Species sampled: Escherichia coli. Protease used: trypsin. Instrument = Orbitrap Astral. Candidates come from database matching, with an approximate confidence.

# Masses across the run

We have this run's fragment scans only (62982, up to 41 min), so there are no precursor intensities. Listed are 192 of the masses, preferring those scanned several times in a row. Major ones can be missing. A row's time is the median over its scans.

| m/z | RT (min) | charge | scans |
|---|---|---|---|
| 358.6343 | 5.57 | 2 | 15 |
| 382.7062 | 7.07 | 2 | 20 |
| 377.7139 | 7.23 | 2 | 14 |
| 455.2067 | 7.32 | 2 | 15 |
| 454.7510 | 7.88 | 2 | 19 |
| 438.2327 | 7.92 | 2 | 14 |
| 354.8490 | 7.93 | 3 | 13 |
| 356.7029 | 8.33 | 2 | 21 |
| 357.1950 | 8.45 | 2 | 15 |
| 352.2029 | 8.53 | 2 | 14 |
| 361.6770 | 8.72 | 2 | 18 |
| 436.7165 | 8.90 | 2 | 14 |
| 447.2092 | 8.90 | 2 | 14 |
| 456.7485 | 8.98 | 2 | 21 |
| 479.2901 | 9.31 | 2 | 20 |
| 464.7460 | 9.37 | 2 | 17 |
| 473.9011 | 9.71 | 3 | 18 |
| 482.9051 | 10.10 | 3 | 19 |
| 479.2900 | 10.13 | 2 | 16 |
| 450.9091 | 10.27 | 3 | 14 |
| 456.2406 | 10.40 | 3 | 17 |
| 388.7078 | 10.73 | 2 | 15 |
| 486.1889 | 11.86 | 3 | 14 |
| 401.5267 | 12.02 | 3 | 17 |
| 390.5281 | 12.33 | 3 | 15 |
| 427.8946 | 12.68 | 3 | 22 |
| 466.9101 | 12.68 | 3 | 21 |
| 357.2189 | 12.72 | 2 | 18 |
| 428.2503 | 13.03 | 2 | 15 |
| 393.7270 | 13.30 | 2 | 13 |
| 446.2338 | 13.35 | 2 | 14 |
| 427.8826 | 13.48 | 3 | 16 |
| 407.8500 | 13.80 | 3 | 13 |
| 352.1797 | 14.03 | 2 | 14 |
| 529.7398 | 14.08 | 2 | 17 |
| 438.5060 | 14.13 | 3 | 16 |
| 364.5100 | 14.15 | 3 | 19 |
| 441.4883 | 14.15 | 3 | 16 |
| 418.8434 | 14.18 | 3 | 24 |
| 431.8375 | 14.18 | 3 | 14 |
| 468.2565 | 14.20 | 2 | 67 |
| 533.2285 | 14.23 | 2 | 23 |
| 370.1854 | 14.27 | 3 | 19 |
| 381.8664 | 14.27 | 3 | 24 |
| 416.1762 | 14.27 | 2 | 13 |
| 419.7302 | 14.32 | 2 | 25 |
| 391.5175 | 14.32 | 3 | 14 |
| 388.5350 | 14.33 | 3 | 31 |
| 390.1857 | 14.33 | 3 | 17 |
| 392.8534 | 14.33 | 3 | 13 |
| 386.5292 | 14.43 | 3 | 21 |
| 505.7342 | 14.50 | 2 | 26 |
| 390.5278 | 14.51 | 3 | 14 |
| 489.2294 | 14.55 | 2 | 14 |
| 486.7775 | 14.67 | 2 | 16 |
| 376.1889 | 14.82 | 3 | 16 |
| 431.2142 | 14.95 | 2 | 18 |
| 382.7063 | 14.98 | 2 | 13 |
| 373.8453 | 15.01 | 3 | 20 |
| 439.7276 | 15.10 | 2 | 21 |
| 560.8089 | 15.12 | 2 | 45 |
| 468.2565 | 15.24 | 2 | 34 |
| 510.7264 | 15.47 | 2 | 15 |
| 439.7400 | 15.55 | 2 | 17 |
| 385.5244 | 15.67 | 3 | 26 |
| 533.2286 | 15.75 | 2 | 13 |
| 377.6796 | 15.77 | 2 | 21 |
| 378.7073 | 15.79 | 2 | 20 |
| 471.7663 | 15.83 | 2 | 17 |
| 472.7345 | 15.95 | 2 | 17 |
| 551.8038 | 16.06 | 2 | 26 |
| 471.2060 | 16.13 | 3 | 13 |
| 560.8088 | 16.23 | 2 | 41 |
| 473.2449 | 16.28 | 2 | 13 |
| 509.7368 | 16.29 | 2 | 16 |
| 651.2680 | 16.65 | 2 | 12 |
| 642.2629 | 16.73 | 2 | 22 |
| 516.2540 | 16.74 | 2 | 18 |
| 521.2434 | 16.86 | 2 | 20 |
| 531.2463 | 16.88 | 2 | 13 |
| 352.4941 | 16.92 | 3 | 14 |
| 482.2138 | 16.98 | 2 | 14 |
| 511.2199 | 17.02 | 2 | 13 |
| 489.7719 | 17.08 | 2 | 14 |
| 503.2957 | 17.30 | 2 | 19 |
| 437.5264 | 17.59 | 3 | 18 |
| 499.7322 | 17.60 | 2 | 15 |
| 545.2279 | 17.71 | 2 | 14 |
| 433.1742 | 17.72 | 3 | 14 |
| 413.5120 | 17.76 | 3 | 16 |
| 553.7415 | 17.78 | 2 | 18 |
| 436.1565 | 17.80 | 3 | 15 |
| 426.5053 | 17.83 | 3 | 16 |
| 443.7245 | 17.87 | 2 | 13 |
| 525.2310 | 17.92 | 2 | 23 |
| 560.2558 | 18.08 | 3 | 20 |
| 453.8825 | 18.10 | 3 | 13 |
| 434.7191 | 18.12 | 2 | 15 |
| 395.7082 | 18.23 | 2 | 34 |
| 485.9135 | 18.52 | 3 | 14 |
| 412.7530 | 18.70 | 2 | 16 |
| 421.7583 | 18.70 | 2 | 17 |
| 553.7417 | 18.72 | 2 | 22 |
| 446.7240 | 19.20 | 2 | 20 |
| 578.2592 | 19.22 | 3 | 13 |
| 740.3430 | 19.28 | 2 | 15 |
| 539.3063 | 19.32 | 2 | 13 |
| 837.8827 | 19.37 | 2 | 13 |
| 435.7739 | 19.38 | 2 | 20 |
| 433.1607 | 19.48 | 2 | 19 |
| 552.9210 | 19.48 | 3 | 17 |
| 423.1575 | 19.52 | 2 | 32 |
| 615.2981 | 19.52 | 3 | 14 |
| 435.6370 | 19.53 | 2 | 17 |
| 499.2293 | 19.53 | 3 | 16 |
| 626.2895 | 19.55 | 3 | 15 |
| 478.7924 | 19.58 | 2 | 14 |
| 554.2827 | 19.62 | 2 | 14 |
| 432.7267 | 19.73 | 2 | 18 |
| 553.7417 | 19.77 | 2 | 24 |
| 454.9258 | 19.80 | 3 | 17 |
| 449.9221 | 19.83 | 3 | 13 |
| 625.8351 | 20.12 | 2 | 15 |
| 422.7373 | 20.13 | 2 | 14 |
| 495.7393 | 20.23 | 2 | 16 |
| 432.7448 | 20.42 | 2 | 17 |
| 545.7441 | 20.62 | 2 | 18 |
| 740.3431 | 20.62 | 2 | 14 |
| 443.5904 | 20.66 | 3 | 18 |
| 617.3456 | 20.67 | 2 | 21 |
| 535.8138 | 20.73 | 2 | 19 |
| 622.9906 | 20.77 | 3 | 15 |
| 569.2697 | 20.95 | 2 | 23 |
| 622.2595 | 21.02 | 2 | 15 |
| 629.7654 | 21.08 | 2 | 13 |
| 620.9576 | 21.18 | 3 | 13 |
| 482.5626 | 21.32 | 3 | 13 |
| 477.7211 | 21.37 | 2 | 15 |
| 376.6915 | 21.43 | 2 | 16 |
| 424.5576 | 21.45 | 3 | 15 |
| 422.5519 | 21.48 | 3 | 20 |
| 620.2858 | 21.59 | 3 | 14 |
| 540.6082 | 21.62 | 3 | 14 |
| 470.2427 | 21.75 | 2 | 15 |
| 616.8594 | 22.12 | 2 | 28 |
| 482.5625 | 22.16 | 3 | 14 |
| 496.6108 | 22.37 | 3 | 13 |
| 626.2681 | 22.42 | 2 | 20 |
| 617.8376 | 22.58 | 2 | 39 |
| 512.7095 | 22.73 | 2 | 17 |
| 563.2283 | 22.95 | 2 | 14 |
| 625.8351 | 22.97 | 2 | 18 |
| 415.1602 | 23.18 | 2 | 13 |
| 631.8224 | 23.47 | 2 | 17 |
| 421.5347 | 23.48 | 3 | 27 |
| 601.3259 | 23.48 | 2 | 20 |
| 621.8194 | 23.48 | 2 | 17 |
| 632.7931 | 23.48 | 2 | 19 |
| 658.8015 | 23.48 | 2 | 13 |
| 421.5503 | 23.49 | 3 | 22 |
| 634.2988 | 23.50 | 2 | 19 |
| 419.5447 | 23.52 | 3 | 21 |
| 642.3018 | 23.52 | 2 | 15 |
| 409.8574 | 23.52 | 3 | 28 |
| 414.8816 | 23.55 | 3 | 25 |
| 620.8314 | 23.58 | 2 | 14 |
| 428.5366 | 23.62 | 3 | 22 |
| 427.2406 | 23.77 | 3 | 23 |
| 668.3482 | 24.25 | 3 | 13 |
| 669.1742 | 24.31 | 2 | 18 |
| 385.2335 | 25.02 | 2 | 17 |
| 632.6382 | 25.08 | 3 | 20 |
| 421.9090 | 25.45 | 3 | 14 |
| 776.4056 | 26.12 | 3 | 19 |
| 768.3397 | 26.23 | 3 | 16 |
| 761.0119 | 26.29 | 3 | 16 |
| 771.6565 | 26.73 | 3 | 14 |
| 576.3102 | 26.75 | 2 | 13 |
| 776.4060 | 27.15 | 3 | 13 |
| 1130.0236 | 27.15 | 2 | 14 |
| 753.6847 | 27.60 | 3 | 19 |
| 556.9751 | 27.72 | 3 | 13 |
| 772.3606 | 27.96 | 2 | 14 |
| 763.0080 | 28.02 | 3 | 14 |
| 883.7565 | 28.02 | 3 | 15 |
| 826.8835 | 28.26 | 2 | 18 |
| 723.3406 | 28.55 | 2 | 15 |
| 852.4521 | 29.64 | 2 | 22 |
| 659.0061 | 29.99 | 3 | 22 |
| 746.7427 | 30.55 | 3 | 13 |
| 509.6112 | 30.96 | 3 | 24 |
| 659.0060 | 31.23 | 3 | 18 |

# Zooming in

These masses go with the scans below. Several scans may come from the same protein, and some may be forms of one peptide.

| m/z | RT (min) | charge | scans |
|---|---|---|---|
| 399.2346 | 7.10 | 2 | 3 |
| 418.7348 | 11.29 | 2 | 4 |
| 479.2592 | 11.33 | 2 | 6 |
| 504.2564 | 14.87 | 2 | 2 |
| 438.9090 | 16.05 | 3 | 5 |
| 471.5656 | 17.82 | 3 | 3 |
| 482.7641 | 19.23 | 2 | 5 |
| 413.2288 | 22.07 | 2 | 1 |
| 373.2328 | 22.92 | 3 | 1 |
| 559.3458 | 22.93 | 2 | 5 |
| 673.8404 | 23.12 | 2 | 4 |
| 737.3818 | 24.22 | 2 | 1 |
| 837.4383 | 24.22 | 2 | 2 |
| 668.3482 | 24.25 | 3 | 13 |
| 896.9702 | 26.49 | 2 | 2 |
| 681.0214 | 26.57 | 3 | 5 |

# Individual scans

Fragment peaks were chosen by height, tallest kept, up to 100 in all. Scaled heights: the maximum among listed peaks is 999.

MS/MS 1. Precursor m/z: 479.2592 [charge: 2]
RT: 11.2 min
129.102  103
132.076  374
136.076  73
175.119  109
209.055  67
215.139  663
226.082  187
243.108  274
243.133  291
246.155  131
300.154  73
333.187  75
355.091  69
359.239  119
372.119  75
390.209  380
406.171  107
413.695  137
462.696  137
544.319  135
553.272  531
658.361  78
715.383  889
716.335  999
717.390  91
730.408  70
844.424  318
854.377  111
Sequence: LEGNGQLAR
Probability correct: 99%
Alternatives: -
Ions assigned: 175.119: y1; 215.139: a2; 243.133: b2; 246.155: y2; 300.154: b3; 359.239: y3; 544.319: y5; 658.361: y6; 715.383: y7; 844.424: y8

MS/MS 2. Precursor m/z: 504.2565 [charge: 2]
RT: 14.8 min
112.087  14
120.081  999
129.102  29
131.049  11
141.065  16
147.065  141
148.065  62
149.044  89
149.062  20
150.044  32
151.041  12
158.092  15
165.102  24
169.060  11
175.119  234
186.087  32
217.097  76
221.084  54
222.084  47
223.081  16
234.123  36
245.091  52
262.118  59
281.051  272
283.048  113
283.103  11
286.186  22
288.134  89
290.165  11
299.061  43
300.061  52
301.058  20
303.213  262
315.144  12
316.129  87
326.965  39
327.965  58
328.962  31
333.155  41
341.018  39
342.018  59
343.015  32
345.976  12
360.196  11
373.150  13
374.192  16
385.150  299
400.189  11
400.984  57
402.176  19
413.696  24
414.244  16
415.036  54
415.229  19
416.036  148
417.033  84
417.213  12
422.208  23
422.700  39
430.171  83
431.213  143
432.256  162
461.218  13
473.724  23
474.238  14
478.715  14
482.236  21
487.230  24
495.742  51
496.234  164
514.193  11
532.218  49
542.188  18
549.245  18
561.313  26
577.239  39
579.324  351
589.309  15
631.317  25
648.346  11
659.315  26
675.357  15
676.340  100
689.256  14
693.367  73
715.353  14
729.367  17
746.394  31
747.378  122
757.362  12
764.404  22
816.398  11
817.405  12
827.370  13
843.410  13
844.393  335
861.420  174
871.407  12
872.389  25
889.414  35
Sequence: FNAM[+15.9949]KD[-18.0106]KR
Probability correct: 80%
Alternatives: something else (20%)
Ions assigned: 112.087: R-NH3 immonium; 120.081: F immonium; 158.092: y1-NH3; 175.119: y1; 234.123: a2; 245.091: b2-NH3; 262.118: b2; 286.186: y2-NH3; 303.213: y2; 315.144: b3-H2O; 316.129: b3-NH3; 333.155: b3; 373.150: internal M[+15.9949]KD[-18.0106]; 422.208: y7-NH3(2+); 461.218: internal NAM[+15.9949]K; 495.742: precursor-NH3(2+); 675.357: y5; 729.367: y6-NH3; 746.394: y6; 843.410: y7-NH3

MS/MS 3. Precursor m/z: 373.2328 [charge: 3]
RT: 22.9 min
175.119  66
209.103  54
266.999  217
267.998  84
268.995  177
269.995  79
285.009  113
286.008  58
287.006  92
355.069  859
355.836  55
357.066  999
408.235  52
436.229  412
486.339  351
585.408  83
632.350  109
Sequence: HANLPVLVVR
Probability correct: 99%
Alternatives: -
Ions assigned: 175.119: y1; 209.103: b2; 408.235: a4; 436.229: b4; 486.339: y4; 585.408: y5; 632.350: b6

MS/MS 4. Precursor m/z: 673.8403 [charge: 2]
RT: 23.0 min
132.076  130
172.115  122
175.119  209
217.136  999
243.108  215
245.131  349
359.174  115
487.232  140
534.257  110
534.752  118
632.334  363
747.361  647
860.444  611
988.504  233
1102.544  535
Sequence: MLNQLDNLTER
Probability correct: 99%
Alternatives: -
Ions assigned: 175.119: y1; 217.136: a2; 243.108: internal NQ; 245.131: b2; 359.174: b3; 487.232: b4; 632.334: y5; 747.361: y6; 860.444: y7; 988.504: y8; 1102.544: y9

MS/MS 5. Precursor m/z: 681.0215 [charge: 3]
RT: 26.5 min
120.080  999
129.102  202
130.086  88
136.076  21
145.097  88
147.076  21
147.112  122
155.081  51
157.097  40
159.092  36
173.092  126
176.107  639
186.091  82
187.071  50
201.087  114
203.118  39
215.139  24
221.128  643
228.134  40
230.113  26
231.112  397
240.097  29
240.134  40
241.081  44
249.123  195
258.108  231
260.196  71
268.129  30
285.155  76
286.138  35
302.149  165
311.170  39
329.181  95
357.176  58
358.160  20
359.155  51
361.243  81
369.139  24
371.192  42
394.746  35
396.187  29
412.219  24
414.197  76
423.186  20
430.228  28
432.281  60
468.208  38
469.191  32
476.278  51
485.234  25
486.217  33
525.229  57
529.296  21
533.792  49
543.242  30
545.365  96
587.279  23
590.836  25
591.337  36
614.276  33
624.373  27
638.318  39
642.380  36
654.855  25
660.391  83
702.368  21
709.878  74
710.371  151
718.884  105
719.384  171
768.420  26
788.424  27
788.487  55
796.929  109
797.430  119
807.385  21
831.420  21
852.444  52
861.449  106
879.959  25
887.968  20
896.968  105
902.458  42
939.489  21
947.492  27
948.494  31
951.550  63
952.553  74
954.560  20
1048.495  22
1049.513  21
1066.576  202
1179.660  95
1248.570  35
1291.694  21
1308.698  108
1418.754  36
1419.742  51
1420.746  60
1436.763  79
Sequence: FTAEGVQEIDYKDIATLK
Probability correct: 99%
Alternatives: -
Ions assigned: 120.080: F immonium; 129.102: y1-H2O; 130.086: y1-NH3; 136.076: Y immonium; 145.097: internal TA-CO; 147.112: y1; 155.081: internal TA-H2O; 157.097: internal GV; 173.092: internal TA; 187.071: internal EG; 201.087: internal AE; 215.139: internal TL; 221.128: a2; 228.134: internal VQ; 230.113: internal QE-CO; 231.112: b2-H2O; 240.097: internal QE-H2O; 249.123: b2; 258.108: internal QE; 260.196: y2; 268.129: internal EGV-H2O; 285.155: internal GVQ; 286.138: internal EGV; 302.149: b3-H2O; 357.176: internal VQE; 358.160: internal EID; 359.155: internal TAEG; 361.243: y3; 371.192: internal QEI; 394.746: y7(2+); 414.197: internal EGVQ; 432.281: y4; 476.278: y8(2+); 486.217: internal QEID; 533.792: y9(2+); 545.365: y5; 587.279: b6-H2O; 642.380: y6-H2O; 654.855: y11(2+); 660.391: y6; 709.878: y12-H2O(2+); 710.371: y12-NH3(2+); 718.884: y12(2+); 719.384: y12(2+) M+1; 768.420: y13(2+); 788.487: y7; 796.929: y14(2+); 797.430: y14(2+) M+1; 852.444: y15-H2O(2+); 861.449: y15(2+); 887.968: y16-H2O(2+); 896.968: y16(2+); 947.492: y17(2+); 951.550: y8; 952.553: y8 M+1; 1066.576: y9; 1179.660: y10; 1308.698: y11; 1418.754: y12-H2O; 1419.742: y12-NH3; 1420.746: y12-NH3 M+1; 1436.763: y12

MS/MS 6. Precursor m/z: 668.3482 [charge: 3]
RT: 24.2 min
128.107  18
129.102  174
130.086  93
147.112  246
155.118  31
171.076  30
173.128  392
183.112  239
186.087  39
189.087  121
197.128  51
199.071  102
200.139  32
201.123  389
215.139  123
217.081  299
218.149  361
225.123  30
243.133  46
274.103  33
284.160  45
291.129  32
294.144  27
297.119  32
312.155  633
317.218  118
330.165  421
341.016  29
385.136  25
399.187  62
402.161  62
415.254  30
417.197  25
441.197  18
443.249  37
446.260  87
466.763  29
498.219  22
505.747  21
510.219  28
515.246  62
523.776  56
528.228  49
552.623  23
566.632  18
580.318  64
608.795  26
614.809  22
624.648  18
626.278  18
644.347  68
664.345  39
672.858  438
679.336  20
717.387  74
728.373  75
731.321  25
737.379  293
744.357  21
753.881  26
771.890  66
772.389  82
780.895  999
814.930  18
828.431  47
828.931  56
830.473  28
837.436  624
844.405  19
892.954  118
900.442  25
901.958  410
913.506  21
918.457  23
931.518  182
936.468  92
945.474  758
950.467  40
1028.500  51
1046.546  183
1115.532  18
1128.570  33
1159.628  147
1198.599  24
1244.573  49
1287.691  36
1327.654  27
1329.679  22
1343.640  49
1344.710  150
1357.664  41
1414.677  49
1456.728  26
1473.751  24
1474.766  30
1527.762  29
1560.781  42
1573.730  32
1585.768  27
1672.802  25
Sequence: ISELSEGQIDTLRDEVAK
Probability correct: 99%
Alternatives: -
Ions assigned: 129.102: y1-H2O; 130.086: y1-NH3; 147.112: y1; 173.128: a2; 183.112: b2-H2O; 186.087: internal GQ; 189.087: internal SE-CO; 197.128: internal TL-H2O; 199.071: internal SE-H2O; 200.139: y2-H2O; 201.123: b2; 215.139: internal TL; 217.081: internal SE; 218.149: y2; 225.123: internal EL-H2O; 243.133: internal EL; 274.103: internal SEG; 312.155: b3-H2O; 317.218: y3; 330.165: b3; 402.161: internal SEGQ; 415.254: a4; 417.197: internal SELS; 443.249: b4; 446.260: y4; 523.776: y9(2+); 580.318: y10(2+); 644.347: y11(2+); 664.345: y12-NH3(2+); 672.858: y12(2+); 717.387: y6; 728.373: y13-H2O(2+); 737.379: y13(2+); 771.890: y14-H2O(2+); 772.389: y14-NH3(2+); 780.895: y14(2+); 828.431: y15-H2O(2+); 828.931: y15-NH3(2+); 830.473: y7; 837.436: y15(2+); 844.405: b8; 892.954: y16-H2O(2+); 901.958: y16(2+); 913.506: y8-H2O; 931.518: y8; 936.468: y17-H2O(2+); 945.474: y17(2+); 1046.546: y9; 1159.628: y10; 1287.691: y11; 1344.710: y12; 1456.728: y13-NH3; 1473.751: y13; 1474.766: y13 M+1; 1560.781: y14

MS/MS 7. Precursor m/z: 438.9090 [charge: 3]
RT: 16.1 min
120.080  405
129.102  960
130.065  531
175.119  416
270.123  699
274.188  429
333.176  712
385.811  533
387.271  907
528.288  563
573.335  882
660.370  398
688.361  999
Sequence: GNRVTVDGEIVR
Probability correct: 99%
Alternatives: -
Ions assigned: 175.119: y1; 274.188: y2; 387.271: y3; 528.288: b5; 573.335: y5; 688.361: y6

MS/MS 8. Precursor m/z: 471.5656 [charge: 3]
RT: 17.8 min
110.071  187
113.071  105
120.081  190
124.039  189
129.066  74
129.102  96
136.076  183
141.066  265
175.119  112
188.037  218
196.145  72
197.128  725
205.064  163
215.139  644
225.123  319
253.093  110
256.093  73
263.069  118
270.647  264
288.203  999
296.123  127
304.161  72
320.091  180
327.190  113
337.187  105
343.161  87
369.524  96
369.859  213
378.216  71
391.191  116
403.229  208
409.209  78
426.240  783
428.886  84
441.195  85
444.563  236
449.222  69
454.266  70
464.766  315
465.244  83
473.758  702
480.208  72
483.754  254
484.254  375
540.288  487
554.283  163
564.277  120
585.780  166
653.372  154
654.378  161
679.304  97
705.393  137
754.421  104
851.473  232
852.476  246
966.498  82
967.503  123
Sequence: ELGM[+15.9949]DPTIHDIR
Probability correct: 99%
Alternatives: -
Ions assigned: 110.071: H immonium; 175.119: y1; 205.064: internal GM[+15.9949]; 215.139: a2; 225.123: b2-H2O; 253.093: internal HD; 263.069: internal M[+15.9949]D; 270.647: y4(2+); 288.203: y2; 320.091: internal GM[+15.9949]D; 327.190: y5(2+); 403.229: y3; 426.240: y7(2+); 483.754: y8(2+); 540.288: y4; 564.277: internal PTIHD; 585.780: y10(2+); 653.372: y5; 754.421: y6; 851.473: y7; 852.476: y7 M+1; 966.498: y8

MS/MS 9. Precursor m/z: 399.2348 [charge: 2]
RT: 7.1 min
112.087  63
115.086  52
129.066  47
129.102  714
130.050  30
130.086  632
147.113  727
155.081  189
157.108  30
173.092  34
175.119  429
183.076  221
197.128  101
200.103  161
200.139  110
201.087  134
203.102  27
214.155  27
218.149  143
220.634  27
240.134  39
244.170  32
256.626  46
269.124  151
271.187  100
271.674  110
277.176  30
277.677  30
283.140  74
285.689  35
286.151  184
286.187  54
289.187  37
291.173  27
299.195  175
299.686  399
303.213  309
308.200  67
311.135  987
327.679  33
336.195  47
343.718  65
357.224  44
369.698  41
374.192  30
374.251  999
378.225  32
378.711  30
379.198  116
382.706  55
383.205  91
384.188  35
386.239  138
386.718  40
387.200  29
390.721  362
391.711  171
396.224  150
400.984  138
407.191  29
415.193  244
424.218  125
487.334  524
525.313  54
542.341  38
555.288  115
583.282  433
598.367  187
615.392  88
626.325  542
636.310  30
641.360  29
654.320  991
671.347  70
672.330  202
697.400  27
Sequence: AQE[-18.0106]IARK
Probability correct: 90%
Alternatives: -
Ions assigned: 112.087: R-NH3 immonium; 129.102: y1-H2O; 130.086: y1-NH3; 147.113: y1; 183.076: b2-NH3; 200.103: b2; 244.170: y4(2+); 283.140: a3; 286.187: y2-NH3; 291.173: y5-NH3(2+); 299.686: y5(2+); 303.213: y2; 311.135: b3; 357.224: y3-NH3; 374.251: y3; 390.721: precursor-NH3(2+); 396.224: a4; 407.191: b4-NH3; 424.218: b4; 487.334: y4; 598.367: y5

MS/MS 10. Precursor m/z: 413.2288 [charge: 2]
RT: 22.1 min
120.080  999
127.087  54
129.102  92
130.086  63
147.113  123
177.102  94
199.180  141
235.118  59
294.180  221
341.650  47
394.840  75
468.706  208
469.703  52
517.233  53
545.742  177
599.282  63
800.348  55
Sequence: unidentified

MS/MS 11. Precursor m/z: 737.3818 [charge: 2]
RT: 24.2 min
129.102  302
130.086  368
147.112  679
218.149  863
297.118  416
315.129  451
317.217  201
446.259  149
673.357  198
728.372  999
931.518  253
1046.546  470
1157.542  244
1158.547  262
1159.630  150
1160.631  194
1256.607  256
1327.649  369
Compared with scan 6, the neutral mass is about 529.27 Da lighter. The peaks in common include scan 6's y1, y2, y3, y4, y8, y9 and y10. Moved by the same mass: scan 6's b8 to 315.129 (b3 here).
Sequence: EGQIDTLRDEVAK
Probability correct: 99%
Alternatives: -
Ions assigned: 129.102: y1-H2O; 130.086: y1-NH3; 147.112: y1; 218.149: y2; 297.118: b3-H2O; 315.129: b3; 317.217: y3; 446.259: y4; 728.372: precursor-H2O(2+); 931.518: y8; 1046.546: y9; 1157.542: b10; 1158.547: b10 M+1; 1159.630: y10; 1160.631: y10 M+1; 1256.607: b11; 1327.649: b12

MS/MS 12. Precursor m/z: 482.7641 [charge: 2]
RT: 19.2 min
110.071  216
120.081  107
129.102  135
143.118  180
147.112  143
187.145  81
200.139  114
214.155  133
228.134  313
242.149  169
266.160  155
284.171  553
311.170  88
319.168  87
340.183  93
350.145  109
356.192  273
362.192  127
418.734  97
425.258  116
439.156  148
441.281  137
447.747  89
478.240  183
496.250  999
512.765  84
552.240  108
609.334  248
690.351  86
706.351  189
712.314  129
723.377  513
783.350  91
Sequence: AGINIPDHK
Probability correct: 99%
Alternatives: -
Ions assigned: 110.071: H immonium; 129.102: y1-H2O; 147.112: y1; 200.139: internal IN-CO; 214.155: a3; 228.134: internal IN; 242.149: b3; 266.160: y2-H2O; 284.171: y2; 350.145: internal PDH; 356.192: b4; 362.192: y6(2+); 418.734: y7(2+); 478.240: y4-H2O; 496.250: y4; 609.334: y5; 706.351: y6-NH3; 723.377: y6

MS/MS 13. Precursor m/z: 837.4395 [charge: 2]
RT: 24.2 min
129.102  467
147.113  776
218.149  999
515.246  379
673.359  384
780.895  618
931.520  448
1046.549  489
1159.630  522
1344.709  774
Relative to scan 11, this peptide measures about 200.12 Da heavier. Shared peaks include scan 11's y1, y2, y8, y9 and y10. Moved by the same mass: that scan's b3 to 515.246 (b5 here).
Sequence: LSEGQIDTLRDEVAK
Probability correct: 99%
Alternatives: -
Ions assigned: 129.102: y1-H2O; 147.113: y1; 218.149: y2; 515.246: b5; 780.895: y14(2+); 931.520: y8; 1046.549: y9; 1159.630: y10; 1344.709: y12

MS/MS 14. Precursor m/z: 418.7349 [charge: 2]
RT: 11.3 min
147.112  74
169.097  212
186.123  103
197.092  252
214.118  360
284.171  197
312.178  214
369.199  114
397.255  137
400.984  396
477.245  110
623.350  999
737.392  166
Sequence: VNPELHK
Probability correct: 99%
Alternatives: -
Ions assigned: 147.112: y1; 186.123: a2; 197.092: b2-NH3; 214.118: b2; 284.171: y2; 312.178: y5(2+); 369.199: y6(2+); 397.255: y3; 477.245: internal PELH; 623.350: y5; 737.392: y6

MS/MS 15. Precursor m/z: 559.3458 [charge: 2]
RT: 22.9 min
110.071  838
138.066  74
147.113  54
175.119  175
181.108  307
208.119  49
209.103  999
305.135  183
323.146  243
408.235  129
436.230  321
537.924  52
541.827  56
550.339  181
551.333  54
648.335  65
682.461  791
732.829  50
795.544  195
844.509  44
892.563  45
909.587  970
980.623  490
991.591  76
Same neutral mass as scan 3, in a different charge state and at about the same time. Shared peaks include scan 3's b2, b4 and y1.
Sequence: HANLPVLVVR
Probability correct: 99%
Alternatives: -
Ions assigned: 110.071: H immonium; 175.119: y1; 181.108: a2; 209.103: b2; 305.135: b3-H2O; 323.146: b3; 408.235: a4; 436.230: b4; 550.339: precursor-H2O(2+); 682.461: y6; 795.544: y7; 844.509: b8; 892.563: y8-NH3; 909.587: y8; 980.623: y9

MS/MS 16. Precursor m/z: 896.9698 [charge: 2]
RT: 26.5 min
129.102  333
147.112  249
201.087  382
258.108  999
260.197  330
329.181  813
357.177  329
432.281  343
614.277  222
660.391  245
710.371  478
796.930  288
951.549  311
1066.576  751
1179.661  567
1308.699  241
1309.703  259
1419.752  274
Compared with scan 5, the neutral mass is about 248.12 Da lighter. The peaks in common include scan 5's y2, y4, y6, y8, y9, y10, y11 and y14(2+).
Sequence: AEGVQEIDYKDIATLK
Probability correct: 99%
Alternatives: -
Ions assigned: 129.102: y1-H2O; 147.112: y1; 201.087: b2; 258.108: b3; 260.197: y2; 329.181: a4; 357.177: b4; 432.281: y4; 614.277: b6; 660.391: y6; 710.371: y12-NH3(2+); 796.930: y14(2+); 951.549: y8; 1066.576: y9; 1179.661: y10; 1308.699: y11; 1309.703: y11 M+1

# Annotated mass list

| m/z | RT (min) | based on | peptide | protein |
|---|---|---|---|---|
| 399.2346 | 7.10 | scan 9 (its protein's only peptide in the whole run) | AQE[-18.0106]IARK | purT (rests on one peptide) |
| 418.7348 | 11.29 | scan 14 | VNPELHK | rplB |
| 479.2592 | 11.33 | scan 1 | LEGNGQLAR | rsd |
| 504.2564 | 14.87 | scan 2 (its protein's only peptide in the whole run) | FNAM[+15.9949]KD[-18.0106]KR (uncertain) | prc, if the peptide is right (rests on one peptide) |
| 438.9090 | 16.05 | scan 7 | GNRVTVDGEIVR | rsuA |
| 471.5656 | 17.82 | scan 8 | ELGM[+15.9949]DPTIHDIR | glyQ |
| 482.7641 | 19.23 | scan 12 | AGINIPDHK | rpsM |
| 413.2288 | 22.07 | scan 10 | unknown | - |
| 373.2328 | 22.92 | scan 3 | HANLPVLVVR | uspG |
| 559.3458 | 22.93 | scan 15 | HANLPVLVVR | uspG |
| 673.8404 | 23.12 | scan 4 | MLNQLDNLTER | rsd |
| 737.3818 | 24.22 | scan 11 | EGQIDTLRDEVAK | rpsM |
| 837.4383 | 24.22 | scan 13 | LSEGQIDTLRDEVAK | rpsM |
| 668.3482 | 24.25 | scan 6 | ISELSEGQIDTLRDEVAK | rpsM |
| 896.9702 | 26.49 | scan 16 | AEGVQEIDYKDIATLK | rpsR |
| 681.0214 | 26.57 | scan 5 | FTAEGVQEIDYKDIATLK | rpsR |

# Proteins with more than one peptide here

- Scans 1 and 4: 2 peptides of Regulator of sigma D (rsd, P0AFX5). These scans cover residues 1-11 and 80-88 of its 158 residues.
- Scans 5 and 16: 2 peptides of Small ribosomal subunit protein bS18 (rpsR, P0A7T9). These scans cover residues 13-30 of its 75 residues.
- Scans 6, 11, 12 and 13: 4 peptides of Small ribosomal subunit protein uS13 (rpsM, P0A7T1). These scans cover residues 5-13 and 45-62 of its 118 residues.